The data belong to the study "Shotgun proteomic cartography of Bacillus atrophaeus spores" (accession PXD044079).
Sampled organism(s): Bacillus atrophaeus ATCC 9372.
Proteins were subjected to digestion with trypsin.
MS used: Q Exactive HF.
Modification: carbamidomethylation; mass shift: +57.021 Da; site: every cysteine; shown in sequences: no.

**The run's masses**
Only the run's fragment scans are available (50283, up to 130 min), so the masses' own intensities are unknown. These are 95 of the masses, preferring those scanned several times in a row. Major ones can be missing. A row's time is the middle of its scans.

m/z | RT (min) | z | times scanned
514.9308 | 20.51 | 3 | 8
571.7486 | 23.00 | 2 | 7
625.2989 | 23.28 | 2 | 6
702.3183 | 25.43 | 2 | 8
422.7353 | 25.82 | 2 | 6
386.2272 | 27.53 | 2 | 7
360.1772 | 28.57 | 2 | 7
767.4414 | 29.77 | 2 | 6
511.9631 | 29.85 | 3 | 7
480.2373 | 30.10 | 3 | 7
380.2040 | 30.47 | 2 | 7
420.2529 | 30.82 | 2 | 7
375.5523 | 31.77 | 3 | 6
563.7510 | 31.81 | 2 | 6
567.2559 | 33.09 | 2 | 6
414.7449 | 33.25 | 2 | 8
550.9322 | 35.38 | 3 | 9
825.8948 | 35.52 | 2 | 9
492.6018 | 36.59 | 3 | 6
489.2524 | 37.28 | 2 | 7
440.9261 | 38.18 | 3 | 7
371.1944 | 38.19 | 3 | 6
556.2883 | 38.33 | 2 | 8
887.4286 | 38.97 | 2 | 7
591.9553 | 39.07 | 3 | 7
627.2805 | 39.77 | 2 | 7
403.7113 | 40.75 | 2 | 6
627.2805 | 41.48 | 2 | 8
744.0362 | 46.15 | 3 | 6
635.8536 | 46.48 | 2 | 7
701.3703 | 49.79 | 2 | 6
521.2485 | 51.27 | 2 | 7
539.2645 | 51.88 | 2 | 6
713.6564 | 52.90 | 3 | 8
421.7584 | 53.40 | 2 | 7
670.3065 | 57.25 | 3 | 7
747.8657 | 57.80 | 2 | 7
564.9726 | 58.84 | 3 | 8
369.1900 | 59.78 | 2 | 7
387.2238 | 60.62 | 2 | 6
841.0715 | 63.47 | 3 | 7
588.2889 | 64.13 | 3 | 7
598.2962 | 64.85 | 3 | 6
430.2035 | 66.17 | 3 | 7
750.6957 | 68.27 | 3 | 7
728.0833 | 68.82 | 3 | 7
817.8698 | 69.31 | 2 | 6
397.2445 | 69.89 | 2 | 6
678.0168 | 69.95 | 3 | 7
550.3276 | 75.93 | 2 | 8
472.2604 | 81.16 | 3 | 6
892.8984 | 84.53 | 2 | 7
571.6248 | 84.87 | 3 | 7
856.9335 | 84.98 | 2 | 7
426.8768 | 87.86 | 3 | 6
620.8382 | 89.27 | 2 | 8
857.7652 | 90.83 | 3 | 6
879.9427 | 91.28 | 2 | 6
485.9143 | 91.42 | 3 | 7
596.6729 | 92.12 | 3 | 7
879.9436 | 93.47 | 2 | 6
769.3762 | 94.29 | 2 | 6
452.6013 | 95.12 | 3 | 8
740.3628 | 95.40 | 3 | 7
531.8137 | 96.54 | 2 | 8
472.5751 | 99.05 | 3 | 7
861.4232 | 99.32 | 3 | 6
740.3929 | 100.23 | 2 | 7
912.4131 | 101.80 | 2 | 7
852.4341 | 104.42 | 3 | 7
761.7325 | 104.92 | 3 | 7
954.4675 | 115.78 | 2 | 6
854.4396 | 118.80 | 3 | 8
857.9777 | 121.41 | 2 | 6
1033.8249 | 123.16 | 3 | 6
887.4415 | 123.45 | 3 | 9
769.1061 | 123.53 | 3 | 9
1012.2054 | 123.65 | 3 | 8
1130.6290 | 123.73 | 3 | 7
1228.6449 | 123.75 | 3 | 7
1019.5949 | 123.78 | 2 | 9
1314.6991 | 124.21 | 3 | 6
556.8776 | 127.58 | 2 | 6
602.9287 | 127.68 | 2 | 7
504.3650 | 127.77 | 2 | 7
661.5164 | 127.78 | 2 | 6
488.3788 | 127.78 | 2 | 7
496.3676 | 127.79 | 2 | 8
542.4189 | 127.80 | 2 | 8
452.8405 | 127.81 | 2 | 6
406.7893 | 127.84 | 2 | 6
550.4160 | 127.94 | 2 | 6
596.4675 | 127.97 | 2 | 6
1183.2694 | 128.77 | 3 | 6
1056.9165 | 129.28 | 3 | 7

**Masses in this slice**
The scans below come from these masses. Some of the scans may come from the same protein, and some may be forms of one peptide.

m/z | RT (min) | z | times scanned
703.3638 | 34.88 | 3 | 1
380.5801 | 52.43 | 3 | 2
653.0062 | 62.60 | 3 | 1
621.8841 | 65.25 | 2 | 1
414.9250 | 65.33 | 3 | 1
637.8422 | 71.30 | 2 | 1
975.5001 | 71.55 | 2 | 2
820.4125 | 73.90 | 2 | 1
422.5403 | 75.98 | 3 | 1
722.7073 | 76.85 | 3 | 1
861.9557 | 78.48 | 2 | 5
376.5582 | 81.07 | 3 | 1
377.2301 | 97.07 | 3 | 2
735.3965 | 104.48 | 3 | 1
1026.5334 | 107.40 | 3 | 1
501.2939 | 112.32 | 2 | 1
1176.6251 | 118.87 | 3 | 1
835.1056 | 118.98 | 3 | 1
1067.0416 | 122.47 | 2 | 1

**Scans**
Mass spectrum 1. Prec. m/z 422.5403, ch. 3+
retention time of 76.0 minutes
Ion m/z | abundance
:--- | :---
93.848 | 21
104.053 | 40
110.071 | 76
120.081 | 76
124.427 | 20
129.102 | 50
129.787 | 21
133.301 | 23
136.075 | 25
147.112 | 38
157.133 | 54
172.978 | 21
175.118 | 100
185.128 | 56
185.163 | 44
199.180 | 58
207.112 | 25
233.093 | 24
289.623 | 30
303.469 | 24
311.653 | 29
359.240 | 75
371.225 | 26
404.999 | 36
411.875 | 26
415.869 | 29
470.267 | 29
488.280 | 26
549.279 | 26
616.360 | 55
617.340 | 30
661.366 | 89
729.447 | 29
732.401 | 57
Rank 1: none found

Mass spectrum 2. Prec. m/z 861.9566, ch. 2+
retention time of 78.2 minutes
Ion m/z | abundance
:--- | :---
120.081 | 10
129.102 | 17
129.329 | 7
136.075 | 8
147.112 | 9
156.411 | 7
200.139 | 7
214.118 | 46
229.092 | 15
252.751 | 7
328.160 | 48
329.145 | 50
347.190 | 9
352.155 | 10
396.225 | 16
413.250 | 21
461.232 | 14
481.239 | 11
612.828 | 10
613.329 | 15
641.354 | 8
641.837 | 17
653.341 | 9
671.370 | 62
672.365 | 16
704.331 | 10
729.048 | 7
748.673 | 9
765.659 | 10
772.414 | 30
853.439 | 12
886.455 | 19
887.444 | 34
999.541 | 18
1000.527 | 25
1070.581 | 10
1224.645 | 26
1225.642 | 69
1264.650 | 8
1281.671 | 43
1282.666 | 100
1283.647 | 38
Rank 1: no confident match

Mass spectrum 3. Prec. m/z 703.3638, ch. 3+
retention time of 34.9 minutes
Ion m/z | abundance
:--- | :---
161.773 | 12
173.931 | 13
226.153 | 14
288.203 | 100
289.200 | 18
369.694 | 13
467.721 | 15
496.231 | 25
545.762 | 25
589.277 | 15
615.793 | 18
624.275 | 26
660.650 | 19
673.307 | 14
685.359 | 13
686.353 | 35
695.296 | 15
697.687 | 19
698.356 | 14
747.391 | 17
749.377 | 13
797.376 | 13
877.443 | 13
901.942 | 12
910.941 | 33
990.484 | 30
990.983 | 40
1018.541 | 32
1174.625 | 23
Rank 1: KPENEQAHGVSAITDKDLR
Est. probability: 0.99
Matched peaks:
288.20	y2 +LR
747.39	y6
1018.54	y9 +SAI
1174.63	y11 +GV
877.44	y16^2+
990.48	y18^2+ +PE
226.15	b2 +KP
797.38	b7
467.72	b8^2+ +H
496.23	b9^2+ +G
545.76	b10^2+ +V
589.28	b11^2+ +S
910.94	b17^2+
615.79	b12-H2O^2+
901.94	b17-H2O^2+
697.69	parent-NH3^3+
990.98	y18^2+ M+1

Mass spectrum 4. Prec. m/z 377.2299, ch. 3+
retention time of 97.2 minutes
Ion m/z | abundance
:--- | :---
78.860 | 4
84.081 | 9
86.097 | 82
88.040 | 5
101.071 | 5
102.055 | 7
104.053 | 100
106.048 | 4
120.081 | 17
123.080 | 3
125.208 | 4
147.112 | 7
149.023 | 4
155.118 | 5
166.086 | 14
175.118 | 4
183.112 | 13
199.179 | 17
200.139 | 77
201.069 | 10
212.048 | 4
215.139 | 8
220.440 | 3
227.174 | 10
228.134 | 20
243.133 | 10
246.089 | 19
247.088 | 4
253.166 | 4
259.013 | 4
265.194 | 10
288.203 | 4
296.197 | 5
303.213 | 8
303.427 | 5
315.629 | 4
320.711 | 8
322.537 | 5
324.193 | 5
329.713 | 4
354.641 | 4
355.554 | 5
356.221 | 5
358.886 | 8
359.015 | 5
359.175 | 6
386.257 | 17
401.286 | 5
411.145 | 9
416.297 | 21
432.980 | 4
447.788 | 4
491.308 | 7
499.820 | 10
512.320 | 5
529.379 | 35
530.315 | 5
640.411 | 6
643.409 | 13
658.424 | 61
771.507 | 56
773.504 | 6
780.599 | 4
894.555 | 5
Rank 1: MNILELIRK
Est. probability: 0.99
Matched peaks:
147.11	y1 +K
303.21	y2 +R
416.30	y3 +I
529.38	y4 +L
265.19	y4^2+
658.42	y5 +E
329.71	y5^2+
771.51	y6 +L
386.26	y6^2+
499.82	y8^2+ +NI
246.09	b2 +MN
359.18	b3 +I
200.14	y3-NH3^2+
640.41	y5-H2O
320.71	y5-H2O^2+
491.31	y8-NH3^2+
199.18	int IL-CO
215.14	int LE-CO
227.17	int IL
228.13	int NI
243.13	int LE
512.32	int ELIR
84.08	imm. K-NH3
86.10	imm. L/I
102.06	imm. E
104.05	imm. M

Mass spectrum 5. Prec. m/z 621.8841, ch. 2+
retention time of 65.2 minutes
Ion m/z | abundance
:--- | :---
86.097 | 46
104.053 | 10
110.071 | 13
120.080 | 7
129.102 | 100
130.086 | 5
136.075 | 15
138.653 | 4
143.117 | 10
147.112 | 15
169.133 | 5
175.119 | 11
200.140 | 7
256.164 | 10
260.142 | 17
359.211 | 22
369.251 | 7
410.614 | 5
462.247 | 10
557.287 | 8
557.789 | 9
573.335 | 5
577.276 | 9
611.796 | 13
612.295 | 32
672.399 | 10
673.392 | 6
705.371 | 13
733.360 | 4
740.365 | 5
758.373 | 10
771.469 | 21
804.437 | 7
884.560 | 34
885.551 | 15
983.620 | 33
Rank 1: MKVLVNGQLLK
Est. probability: 0.99
Matched peaks:
147.11	y1 +K
672.40	y6
771.47	y7 +V
884.56	y8 +L
983.62	y9 +V
260.14	b2 +MK
359.21	b3 +V
129.10	y1-H2O
130.09	y1-NH3
86.10	imm. L/I
104.05	imm. M

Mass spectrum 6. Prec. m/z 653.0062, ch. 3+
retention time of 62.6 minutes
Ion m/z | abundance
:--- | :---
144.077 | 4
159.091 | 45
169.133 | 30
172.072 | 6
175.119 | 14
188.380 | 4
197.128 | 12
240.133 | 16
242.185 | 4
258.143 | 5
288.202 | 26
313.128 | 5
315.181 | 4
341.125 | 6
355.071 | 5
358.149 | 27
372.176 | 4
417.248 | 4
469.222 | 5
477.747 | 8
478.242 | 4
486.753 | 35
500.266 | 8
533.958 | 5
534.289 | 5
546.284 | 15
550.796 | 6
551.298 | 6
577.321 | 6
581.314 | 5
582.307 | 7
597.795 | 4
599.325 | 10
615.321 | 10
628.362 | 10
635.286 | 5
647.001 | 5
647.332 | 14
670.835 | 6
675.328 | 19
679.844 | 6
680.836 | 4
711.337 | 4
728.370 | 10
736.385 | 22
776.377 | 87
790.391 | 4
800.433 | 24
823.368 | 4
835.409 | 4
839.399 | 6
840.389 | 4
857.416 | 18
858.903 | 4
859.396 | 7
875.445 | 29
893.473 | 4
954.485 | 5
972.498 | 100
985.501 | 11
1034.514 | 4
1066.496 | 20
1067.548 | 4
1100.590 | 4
Rank 1: NGWKLEEKPVTEEELR
Est. probability: 0.99
Matched peaks:
175.12	y1 +R
288.20	y2 +L
417.25	y3 +E
546.28	y4 +E
675.33	y5 +E
776.38	y6 +T
875.45	y7 +V
972.50	y8 +P
486.75	y8^2+
1100.59	y9 +K
550.80	y9^2+
615.32	y10^2+ +E
679.84	y11^2+ +E
736.39	y12^2+ +L
800.43	y13^2+ +K
533.96	y13^3+
893.47	y14^2+ +W
172.07	b2 +NG
358.15	b3 +W
599.33	b5 +KL
728.37	b6 +E
857.42	b7 +E
985.50	b8 +K
835.41	b14^2+
954.49	y8-H2O
477.75	y8-H2O^2+
478.24	y8-NH3^2+
670.84	y11-H2O^2+
341.13	b3-NH3
469.22	b4-NH3
581.31	b5-H2O
582.31	b5-NH3
711.34	b6-NH3
839.40	b7-H2O
840.39	b7-NH3
144.08	a2
647.00	parent-H2O^3+
647.33	parent-NH3^3+
169.13	int PV-CO
197.13	int PV
240.13	int EK-H2O
242.19	int KL
258.14	int EK
315.18	int WK
372.18	int LEE
159.09	imm. W
534.29	y13^3+ M+1
551.30	y9^2+ M+1

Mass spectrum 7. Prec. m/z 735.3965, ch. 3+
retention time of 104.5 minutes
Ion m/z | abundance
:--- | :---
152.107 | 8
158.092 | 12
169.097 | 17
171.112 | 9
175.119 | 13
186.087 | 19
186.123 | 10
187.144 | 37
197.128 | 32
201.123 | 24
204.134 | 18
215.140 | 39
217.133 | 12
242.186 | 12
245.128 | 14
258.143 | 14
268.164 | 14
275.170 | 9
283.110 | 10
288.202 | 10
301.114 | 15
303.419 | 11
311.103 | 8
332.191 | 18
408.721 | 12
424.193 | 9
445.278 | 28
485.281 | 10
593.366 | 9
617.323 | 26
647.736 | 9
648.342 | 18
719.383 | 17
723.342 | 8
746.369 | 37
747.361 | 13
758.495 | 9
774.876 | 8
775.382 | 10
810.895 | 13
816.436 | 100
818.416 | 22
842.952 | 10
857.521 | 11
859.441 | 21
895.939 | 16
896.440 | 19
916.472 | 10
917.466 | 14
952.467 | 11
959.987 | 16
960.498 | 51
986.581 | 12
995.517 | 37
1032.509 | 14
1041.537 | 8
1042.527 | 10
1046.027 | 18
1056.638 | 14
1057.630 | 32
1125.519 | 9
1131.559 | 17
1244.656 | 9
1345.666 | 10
Rank 1: LTASFSRPGDVLTLEGDLGAGK
Est. probability: 0.90
Matched peaks:
204.13	y2 +GK
275.17	y3 +A
332.19	y4 +G
445.28	y5 +L
617.32	y7 +GD
746.37	y8 +E
859.44	y9 +L
960.50	y10 +T
842.95	y17^2+
916.47	y18^2+ +F
959.99	y19^2+ +S
995.52	y20^2+ +A
1046.03	y21^2+ +T
215.14	b2 +LT
917.47	b9
1032.51	b10 +D
1131.56	b11 +V
1244.66	b12 +L
186.12	y2-H2O
258.14	y3-NH3
197.13	b2-H2O
268.16	b3-H2O
187.14	a2
171.11	int LG
186.09	int GAG

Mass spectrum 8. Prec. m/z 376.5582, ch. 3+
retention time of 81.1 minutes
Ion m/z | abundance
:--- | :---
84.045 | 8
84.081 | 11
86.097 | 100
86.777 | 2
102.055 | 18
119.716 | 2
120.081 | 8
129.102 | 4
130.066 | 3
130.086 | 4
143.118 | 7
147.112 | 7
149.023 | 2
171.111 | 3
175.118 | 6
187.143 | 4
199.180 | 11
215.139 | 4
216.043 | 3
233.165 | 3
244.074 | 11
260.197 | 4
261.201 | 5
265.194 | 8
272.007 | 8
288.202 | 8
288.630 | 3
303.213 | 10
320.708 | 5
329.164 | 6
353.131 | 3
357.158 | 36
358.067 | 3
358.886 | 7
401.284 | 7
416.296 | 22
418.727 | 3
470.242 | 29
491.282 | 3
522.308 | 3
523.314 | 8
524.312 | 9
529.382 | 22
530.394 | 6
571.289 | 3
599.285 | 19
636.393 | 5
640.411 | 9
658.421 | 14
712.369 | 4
Rank 1: unassigned

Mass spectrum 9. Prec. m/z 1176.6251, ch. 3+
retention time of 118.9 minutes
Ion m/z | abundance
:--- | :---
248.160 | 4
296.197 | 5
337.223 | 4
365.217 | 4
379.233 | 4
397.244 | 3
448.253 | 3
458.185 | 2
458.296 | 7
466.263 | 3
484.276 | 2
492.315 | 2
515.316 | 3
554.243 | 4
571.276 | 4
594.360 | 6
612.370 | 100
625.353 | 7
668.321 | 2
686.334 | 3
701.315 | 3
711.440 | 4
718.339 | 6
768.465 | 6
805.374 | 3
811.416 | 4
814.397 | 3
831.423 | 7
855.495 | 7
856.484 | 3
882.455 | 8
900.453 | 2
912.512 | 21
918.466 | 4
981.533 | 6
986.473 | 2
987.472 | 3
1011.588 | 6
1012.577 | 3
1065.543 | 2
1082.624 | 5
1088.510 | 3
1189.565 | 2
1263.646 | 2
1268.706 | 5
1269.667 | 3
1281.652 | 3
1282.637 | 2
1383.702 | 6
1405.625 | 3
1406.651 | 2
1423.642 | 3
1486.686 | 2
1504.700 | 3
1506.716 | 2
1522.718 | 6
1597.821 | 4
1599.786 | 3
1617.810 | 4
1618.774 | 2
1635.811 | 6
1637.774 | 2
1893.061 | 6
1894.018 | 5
Rank 1: QAEEIFISSTTSEVIPVVTLDGEAVGSGVPGPLTK
Est. probability: 0.90
Matched peaks:
248.16	y2 +TK
458.30	y4 +PL
515.32	y5 +G
612.37	y6 +P
711.44	y7 +V
768.47	y8 +G
855.50	y9 +S
912.51	y10 +G
1011.59	y11 +V
1082.62	y12 +A
1268.71	y14 +GE
1383.70	y15 +D
1597.82	y17 +TL
1893.06	y20 +PVV
458.19	b4
571.28	b5 +I
718.34	b6 +F
831.42	b7 +I
918.47	b8 +S
1423.64	b13
1522.72	b14 +V
1635.81	b15 +I
594.36	y6-H2O
448.25	y10-NH3^2+
554.24	b5-NH3
701.32	b6-NH3
814.40	b7-NH3
900.45	b8-H2O
987.47	b9-H2O
1088.51	b10-H2O
1189.57	b11-H2O
1405.63	b13-H2O
1406.65	b13-NH3
1504.70	b14-H2O
1617.81	b15-H2O
1618.77	b15-NH3
296.20	int PVV
365.22	int PGPL
397.24	int PVVT
466.26	int PGPLT
625.35	int PVVTLD

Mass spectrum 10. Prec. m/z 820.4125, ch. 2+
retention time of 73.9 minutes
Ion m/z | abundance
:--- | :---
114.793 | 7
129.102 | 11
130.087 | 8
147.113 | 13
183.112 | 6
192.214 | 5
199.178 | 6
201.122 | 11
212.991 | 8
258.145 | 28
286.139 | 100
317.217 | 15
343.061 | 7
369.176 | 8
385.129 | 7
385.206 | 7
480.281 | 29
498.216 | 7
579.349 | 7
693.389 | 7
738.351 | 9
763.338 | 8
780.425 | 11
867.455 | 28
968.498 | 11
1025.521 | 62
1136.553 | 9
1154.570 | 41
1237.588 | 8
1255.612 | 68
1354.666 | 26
Rank 1: DGIVTEGTSSNVYAVK
Est. probability: 0.99
Matched peaks:
147.11	y1 +K
317.22	y3 +AV
480.28	y4 +Y
579.35	y5 +V
693.39	y6 +N
780.43	y7 +S
867.46	y8 +S
968.50	y9 +T
1025.52	y10 +G
1154.57	y11 +E
1255.61	y12 +T
1354.67	y13 +V
286.14	b3 +DGI
385.21	b4 +V
129.10	y1-H2O
130.09	y1-NH3
1136.55	y11-H2O
1237.59	y12-H2O
258.15	a3
183.11	int VT-H2O
201.12	int VT

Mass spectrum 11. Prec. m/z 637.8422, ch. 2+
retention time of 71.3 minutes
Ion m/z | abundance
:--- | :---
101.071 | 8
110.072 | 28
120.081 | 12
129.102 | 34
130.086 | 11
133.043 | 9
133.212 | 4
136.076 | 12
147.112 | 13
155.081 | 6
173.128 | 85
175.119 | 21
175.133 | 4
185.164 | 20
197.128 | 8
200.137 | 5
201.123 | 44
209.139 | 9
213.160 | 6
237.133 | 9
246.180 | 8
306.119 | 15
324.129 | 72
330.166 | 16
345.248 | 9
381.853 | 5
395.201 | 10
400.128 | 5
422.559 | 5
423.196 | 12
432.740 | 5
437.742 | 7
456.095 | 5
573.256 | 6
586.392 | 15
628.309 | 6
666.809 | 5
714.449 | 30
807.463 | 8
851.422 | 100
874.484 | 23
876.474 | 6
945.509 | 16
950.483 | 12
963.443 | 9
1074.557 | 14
Rank 1: SIEACGAAGLVVK
Est. probability: 0.99
Matched peaks:
147.11	y1 +K
246.18	y2 +V
345.25	y3 +V
586.39	y6 +AGL
714.45	y8 +GA
874.48	y9 +C
437.74	y9^2+
945.51	y10 +A
1074.56	y11 +E
201.12	b2 +SI
330.17	b3 +E
129.10	y1-H2O
130.09	y1-NH3
173.13	a2
133.04	imm. C(cam)

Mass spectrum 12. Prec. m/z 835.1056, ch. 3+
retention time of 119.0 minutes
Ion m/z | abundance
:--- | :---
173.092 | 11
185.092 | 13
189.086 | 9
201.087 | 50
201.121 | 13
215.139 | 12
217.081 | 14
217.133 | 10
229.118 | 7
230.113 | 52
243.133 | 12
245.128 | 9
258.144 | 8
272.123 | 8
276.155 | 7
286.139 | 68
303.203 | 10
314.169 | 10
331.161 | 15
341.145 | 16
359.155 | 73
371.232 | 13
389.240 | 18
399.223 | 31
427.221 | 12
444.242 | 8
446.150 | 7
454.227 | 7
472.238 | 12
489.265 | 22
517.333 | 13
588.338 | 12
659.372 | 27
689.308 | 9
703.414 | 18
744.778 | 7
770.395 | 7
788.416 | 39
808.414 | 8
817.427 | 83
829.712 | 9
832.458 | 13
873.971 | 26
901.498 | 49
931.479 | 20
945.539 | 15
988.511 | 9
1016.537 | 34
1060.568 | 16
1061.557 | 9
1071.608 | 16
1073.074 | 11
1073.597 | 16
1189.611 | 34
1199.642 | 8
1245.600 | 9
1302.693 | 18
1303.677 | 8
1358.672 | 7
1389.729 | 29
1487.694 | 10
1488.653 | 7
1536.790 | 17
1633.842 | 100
Rank 1: SAAEIGIDLPFSIEDLEWKLEK
Est. probability: 0.99
Matched peaks:
276.16	y2 +EK
389.24	y3 +L
517.33	y4 +K
703.41	y5 +W
832.46	y6 +E
945.54	y7 +L
1060.57	y8 +D
1189.61	y9 +E
1302.69	y10 +I
1389.73	y11 +S
1536.79	y12 +F
1633.84	y13 +P
817.43	y13^2+
873.97	y14^2+ +L
931.48	y15^2+ +D
1016.54	y17^2+ +GI
1073.07	y18^2+ +I
230.11	b3 +SAA
359.16	b4 +E
472.24	b5 +I
258.14	y2-H2O
371.23	y3-H2O
808.41	y13-H2O^2+
1199.64	y21-H2O^2+
341.15	b4-H2O
454.23	b5-H2O
331.16	a4
444.24	a5
173.09	int AE-CO
201.09	int AE
201.12	int SI
215.14	int EI-CO
217.13	int PF-CO
229.12	int ID
243.13	int EI
245.13	int PF
272.12	int AAE
286.14	int GID
314.17	int AEI
399.22	int IGID

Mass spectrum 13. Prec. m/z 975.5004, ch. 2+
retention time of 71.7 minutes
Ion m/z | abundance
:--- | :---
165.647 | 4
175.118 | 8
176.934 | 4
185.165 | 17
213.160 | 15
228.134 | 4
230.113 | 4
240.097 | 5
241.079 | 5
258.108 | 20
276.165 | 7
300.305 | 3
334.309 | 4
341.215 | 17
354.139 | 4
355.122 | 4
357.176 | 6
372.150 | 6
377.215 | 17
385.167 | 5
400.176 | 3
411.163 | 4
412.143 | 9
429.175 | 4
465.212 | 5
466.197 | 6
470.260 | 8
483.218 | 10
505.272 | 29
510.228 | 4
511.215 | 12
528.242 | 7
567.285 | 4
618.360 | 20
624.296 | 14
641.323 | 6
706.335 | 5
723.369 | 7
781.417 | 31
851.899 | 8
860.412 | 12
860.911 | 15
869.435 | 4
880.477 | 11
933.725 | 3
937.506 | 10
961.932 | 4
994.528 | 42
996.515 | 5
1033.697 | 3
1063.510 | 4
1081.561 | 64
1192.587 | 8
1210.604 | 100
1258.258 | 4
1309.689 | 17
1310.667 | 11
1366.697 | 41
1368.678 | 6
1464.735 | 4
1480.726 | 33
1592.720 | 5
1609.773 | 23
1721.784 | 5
Rank 1: LVQENGVESGGVYIQTTR
Est. probability: 0.99
Matched peaks:
175.12	y1 +R
276.17	y2 +T
377.22	y3 +T
505.27	y4 +Q
618.36	y5 +I
781.42	y6 +Y
880.48	y7 +V
937.51	y8 +G
994.53	y9 +G
1081.56	y10 +S
1210.60	y11 +E
1366.70	y13 +GV
1480.73	y14 +N
1609.77	y15 +E
213.16	b2 +LV
341.22	b3 +Q
470.26	b4 +E
641.32	b6 +NG
869.44	b8 +VE
1192.59	y11-H2O
860.41	y16-H2O^2+
860.91	y16-NH3^2+
624.30	b6-NH3
723.37	b7-NH3
185.17	a2
228.13	int VQ
230.11	int QT
240.10	int QE-H2O
258.11	int QE
354.14	int QEN-H2O
357.18	int VQE
372.15	int QEN
429.18	int QENG

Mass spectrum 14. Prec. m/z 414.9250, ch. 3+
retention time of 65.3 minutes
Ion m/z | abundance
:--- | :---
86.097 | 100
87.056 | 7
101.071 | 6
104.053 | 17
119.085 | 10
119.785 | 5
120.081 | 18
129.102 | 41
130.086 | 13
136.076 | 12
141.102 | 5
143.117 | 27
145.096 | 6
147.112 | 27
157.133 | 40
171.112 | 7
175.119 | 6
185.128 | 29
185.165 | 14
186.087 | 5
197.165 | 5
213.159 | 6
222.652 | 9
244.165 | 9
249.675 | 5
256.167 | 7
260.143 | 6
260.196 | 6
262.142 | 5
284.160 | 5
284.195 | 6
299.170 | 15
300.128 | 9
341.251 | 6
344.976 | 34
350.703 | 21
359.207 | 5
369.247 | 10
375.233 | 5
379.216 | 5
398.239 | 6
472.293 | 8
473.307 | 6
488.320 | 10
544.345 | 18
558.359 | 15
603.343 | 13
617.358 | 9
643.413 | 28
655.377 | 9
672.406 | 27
Same neutral mass as scan 5, in a different charge state and at about the same time. Recurring here: scan 5's b2, b3, y1 and y6.
Rank 1: MKVLVNGQLLK
Est. probability: 0.99
Matched peaks:
147.11	y1 +K
260.20	y2 +L
558.36	y5 +GQL
672.41	y6 +N
260.14	b2 +MK
359.21	b3 +V
472.29	b4 +L
129.10	y1-H2O
130.09	y1-NH3
655.38	y6-NH3
299.17	int GQL
300.13	int NGQ
341.25	int KVL
86.10	imm. L/I
87.06	imm. N
101.07	imm. Q
104.05	imm. M

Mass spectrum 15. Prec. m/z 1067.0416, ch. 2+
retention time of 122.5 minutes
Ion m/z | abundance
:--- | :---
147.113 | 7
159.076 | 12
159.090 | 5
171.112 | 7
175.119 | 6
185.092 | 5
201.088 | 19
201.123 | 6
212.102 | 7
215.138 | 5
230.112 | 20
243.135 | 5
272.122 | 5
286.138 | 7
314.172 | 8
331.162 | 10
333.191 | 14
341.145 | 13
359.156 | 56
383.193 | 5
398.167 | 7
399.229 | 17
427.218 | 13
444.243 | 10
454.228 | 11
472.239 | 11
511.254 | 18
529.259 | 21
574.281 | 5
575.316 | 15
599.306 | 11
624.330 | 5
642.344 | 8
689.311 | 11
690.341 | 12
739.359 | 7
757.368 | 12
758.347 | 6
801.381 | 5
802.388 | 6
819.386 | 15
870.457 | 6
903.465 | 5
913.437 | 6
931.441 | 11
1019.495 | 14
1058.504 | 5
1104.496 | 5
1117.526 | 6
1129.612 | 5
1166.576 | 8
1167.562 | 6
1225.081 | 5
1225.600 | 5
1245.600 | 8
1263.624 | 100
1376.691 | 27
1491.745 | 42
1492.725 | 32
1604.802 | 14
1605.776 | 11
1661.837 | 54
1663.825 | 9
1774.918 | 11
Against scan 12, this peptide measures about 370.23 Da lighter. Recurring here: scan 12's b3, b4 and b5. Moved by the same mass: scan 12's y5 to 333.19 (y2 here), y7 to 575.32 (y4 here), y8 to 690.34 (y5 here), y9 to 819.39 (y6 here), y11 to 1019.50 (y8 here).
Rank 1: SAAEIGIDLPFSIEDLEWK
Est. probability: 0.99
Matched peaks:
147.11	y1 +K
333.19	y2 +W
575.32	y4 +LE
690.34	y5 +D
819.39	y6 +E
1019.50	y8 +SI
1166.58	y9 +F
1263.62	y10 +P
1376.69	y11 +L
1491.75	y12 +D
1604.80	y13 +I
1661.84	y14 +G
1774.92	y15 +I
159.08	b2 +SA
230.11	b3 +A
359.16	b4 +E
472.24	b5 +I
529.26	b6 +G
642.34	b7 +I
757.37	b8 +D
870.46	b9 +L
801.38	y6-H2O
1245.60	y10-H2O
212.10	b3-H2O
341.15	b4-H2O
454.23	b5-H2O
511.25	b6-H2O
624.33	b7-H2O
739.36	b8-H2O
331.16	a4
444.24	a5
171.11	int IG
201.09	int AE
201.12	int SI
215.14	int EI-CO
243.14	int EI
272.12	int AAE
286.14	int GID
314.17	int AEI
689.31	int PFSIED
159.09	imm. W

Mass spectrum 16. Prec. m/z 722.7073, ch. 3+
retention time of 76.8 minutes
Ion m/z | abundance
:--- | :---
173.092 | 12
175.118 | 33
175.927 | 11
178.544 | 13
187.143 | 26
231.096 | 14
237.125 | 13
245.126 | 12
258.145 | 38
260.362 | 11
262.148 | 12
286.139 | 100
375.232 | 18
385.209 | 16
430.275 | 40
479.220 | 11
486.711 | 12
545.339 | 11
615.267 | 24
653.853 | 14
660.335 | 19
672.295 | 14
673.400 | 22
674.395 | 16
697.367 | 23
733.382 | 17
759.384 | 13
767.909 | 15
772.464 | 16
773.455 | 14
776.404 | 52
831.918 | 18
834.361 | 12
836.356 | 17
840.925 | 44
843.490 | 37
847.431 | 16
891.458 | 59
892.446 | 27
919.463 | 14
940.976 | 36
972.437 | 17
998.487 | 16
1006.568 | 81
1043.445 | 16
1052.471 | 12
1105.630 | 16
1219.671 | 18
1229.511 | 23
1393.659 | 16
Compared with scan 10, the neutral mass is about 526.29 Da heavier. The peaks in common include scan 10's b3 and b4. Moved by the same mass: scan 10's y1 to 673.40 (y6 here), y3 to 843.49 (y8 here), y4 to 1006.57 (y9 here), y5 to 1105.63 (y10 here), y6 to 1219.67 (y11 here).
Rank 1: DGIVTEGTSSNVYAVKDGVVR
Est. probability: 0.99
Matched peaks:
175.12	y1 +R
430.28	y4 +GVV
673.40	y6 +KD
772.46	y7 +V
843.49	y8 +A
1006.57	y9 +Y
1105.63	y10 +V
1219.67	y11 +N
653.85	y12^2+ +S
697.37	y13^2+ +S
776.40	y15^2+ +GT
840.93	y16^2+ +E
891.46	y17^2+ +T
940.98	y18^2+ +V
286.14	b3 +DGI
385.21	b4 +V
767.91	y15-NH3^2+
831.92	y16-H2O^2+
1043.45	b11-H2O
258.15	a3
231.10	int TE

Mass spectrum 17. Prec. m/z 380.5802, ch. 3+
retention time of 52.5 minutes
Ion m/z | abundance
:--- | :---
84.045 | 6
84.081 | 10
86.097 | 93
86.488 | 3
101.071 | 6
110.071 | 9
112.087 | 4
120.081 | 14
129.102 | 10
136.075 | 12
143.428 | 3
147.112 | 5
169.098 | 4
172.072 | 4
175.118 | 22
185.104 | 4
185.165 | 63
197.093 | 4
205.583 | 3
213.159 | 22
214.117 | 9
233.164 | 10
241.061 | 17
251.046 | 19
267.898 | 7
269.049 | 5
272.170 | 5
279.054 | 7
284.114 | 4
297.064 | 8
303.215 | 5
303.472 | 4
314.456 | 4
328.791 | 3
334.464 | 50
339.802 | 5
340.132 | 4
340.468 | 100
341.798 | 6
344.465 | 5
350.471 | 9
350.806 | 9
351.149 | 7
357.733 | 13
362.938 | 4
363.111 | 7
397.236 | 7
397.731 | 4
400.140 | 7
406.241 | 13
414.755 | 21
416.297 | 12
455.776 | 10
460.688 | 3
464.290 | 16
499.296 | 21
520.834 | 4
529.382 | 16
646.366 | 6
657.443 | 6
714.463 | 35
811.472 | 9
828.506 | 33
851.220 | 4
Rank 1: VLVNGQLLKR
Est. probability: 0.99
Matched peaks:
175.12	y1 +R
303.22	y2 +K
416.30	y3 +L
529.38	y4 +L
657.44	y5 +Q
714.46	y6 +G
357.73	y6^2+
828.51	y7 +N
414.76	y7^2+
464.29	y8^2+ +V
520.83	y9^2+ +L
213.16	b2 +VL
811.47	y7-NH3
406.24	y7-NH3^2+
455.78	y8-NH3^2+
185.17	a2
172.07	int NG
214.12	int VN
84.05	imm. Q-NH3
84.08	imm. K-NH3
86.10	imm. L/I
101.07	imm. Q
112.09	imm. R-NH3

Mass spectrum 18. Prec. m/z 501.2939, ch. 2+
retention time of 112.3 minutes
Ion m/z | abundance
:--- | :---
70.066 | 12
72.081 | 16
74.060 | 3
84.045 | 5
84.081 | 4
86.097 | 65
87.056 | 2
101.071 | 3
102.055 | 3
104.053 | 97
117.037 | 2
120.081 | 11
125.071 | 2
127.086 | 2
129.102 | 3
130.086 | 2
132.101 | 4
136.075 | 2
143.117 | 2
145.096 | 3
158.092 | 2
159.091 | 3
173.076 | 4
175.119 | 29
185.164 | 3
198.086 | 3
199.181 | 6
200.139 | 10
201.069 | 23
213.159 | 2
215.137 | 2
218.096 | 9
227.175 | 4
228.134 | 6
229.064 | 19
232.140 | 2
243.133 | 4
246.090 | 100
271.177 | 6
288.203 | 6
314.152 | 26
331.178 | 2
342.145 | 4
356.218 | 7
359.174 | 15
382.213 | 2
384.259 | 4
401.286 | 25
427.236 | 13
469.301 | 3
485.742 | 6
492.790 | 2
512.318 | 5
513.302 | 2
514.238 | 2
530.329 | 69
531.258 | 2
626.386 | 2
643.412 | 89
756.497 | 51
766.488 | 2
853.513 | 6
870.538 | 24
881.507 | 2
Against scan 4, this peptide measures about 128.09 Da lighter. Shared peaks include scan 4's b2 and b3. Moved by the same mass: scan 4's y2 to 175.12 (y1 here), y3 to 288.20 (y2 here), y4 to 401.29 (y3 here), y5 to 530.33 (y4 here), y6 to 643.41 (y5 here).
Rank 1: MNILELIR
Est. probability: 0.99
Matched peaks:
175.12	y1 +R
288.20	y2 +I
401.29	y3 +L
530.33	y4 +E
643.41	y5 +L
756.50	y6 +I
870.54	y7 +N
246.09	b2 +MN
359.17	b3 +I
158.09	y1-NH3
271.18	y2-NH3
384.26	y3-NH3
512.32	y4-H2O
513.30	y4-NH3
626.39	y5-NH3
853.51	y7-NH3
229.06	b2-NH3
342.15	b3-NH3
218.10	a2
331.18	a3
199.18	int IL-CO
200.14	int NI-CO
215.14	int LE-CO
227.18	int IL
228.13	int NI
243.13	int LE
356.22	int ILE
469.30	int ILEL
84.05	imm. E-H2O
86.10	imm. L/I
87.06	imm. N
102.06	imm. E
104.05	imm. M

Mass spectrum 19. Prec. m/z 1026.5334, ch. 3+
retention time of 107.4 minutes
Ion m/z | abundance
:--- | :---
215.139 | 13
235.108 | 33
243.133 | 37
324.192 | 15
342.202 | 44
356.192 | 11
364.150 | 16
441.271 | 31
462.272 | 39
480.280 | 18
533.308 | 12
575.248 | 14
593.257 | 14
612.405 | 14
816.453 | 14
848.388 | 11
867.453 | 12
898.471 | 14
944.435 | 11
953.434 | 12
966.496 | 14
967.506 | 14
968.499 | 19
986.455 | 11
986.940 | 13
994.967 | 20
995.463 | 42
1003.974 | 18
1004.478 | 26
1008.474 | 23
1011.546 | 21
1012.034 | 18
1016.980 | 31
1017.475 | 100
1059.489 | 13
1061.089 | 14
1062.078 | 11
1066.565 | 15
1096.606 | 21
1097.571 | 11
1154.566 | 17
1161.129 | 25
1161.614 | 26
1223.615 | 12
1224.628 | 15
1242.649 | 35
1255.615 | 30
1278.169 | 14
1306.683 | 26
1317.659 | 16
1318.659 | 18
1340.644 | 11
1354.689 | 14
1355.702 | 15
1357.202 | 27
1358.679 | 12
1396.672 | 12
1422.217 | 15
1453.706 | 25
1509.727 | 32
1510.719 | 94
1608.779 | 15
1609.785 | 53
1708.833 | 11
Rank 1: AYETGAYEAVLIRDGIVTEGTSSNVYAVK with an M+1 precursor
Est. probability: 0.90
Matched peaks:
480.28	y4
867.45	y8
968.50	y9 +T
1154.57	y11 +EG
1255.62	y12 +T
1354.69	y13 +V
898.47	y17^2+
1011.55	y19^2+ +LI
1061.09	y20^2+ +V
1096.61	y21^2+ +A
1161.13	y22^2+ +E
1242.65	y23^2+ +Y
1278.17	y24^2+ +A
1306.68	y25^2+ +G
1357.20	y26^2+ +T
235.11	b2 +AY
364.15	b3 +E
593.26	b6 +TGA
1609.79	b15
462.27	y4-H2O
575.25	b6-H2O
1355.70	y13 M+1

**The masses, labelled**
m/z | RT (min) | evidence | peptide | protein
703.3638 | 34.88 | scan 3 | KPENEQAHGVSAITDKDLR | D-alanine aminotransferase (A0ABN3Z7J8)
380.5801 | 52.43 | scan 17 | VLVNGQLLKR | D-alanine aminotransferase (A0ABN3Z7J8)
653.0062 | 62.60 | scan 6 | NGWKLEEKPVTEEELR | D-alanine aminotransferase (A0ABN3Z7J8)
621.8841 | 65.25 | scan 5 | MKVLVNGQLLK | D-alanine aminotransferase (A0ABN3Z7J8)
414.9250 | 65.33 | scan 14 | MKVLVNGQLLK | D-alanine aminotransferase (A0ABN3Z7J8)
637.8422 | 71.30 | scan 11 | SIEACGAAGLVVK | pdxT
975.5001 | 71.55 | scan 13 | LVQENGVESGGVYIQTTR | D-alanine aminotransferase (A0ABN3Z7J8)
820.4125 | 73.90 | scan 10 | DGIVTEGTSSNVYAVK | D-alanine aminotransferase (A0ABN3Z7J8)
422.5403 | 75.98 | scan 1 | no label | -
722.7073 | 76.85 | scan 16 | DGIVTEGTSSNVYAVKDGVVR | D-alanine aminotransferase (A0ABN3Z7J8)
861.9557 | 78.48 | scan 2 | no label | -
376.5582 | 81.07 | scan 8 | no label | -
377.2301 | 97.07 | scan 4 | MNILELIRK | D-alanine aminotransferase (A0ABN3Z7J8)
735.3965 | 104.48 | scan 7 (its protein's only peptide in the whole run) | LTASFSRPGDVLTLEGDLGAGK | tRNA threonylcarbamoyladenosine biosynthesis protein TsaE (A0ABM5LTM3) (rests on one peptide)
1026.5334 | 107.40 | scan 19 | AYETGAYEAVLIRDGIVTEGTSSNVYAVK with an M+1 precursor | D-alanine aminotransferase (A0ABN3Z7J8)
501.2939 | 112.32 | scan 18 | MNILELIR | D-alanine aminotransferase (A0ABN3Z7J8)
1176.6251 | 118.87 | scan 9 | QAEEIFISSTTSEVIPVVTLDGEAVGSGVPGPLTK | D-alanine aminotransferase (A0ABN3Z7J8)
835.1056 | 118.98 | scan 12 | SAAEIGIDLPFSIEDLEWKLEK | D-alanine aminotransferase (A0ABN3Z7J8)
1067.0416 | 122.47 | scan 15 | SAAEIGIDLPFSIEDLEWK | D-alanine aminotransferase (A0ABN3Z7J8)

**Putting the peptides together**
- Scans 3, 4, 5, 6, 9, 10, 12, 13, 14, 15, 16, 17, 18 and 19: 13 peptides of D-alanine aminotransferase (BATR1942_02460, A0ABN3Z7J8). These scans cover residues 1-12, 54-93, 119-137, 158-191 and 206-265 of its 284 residues.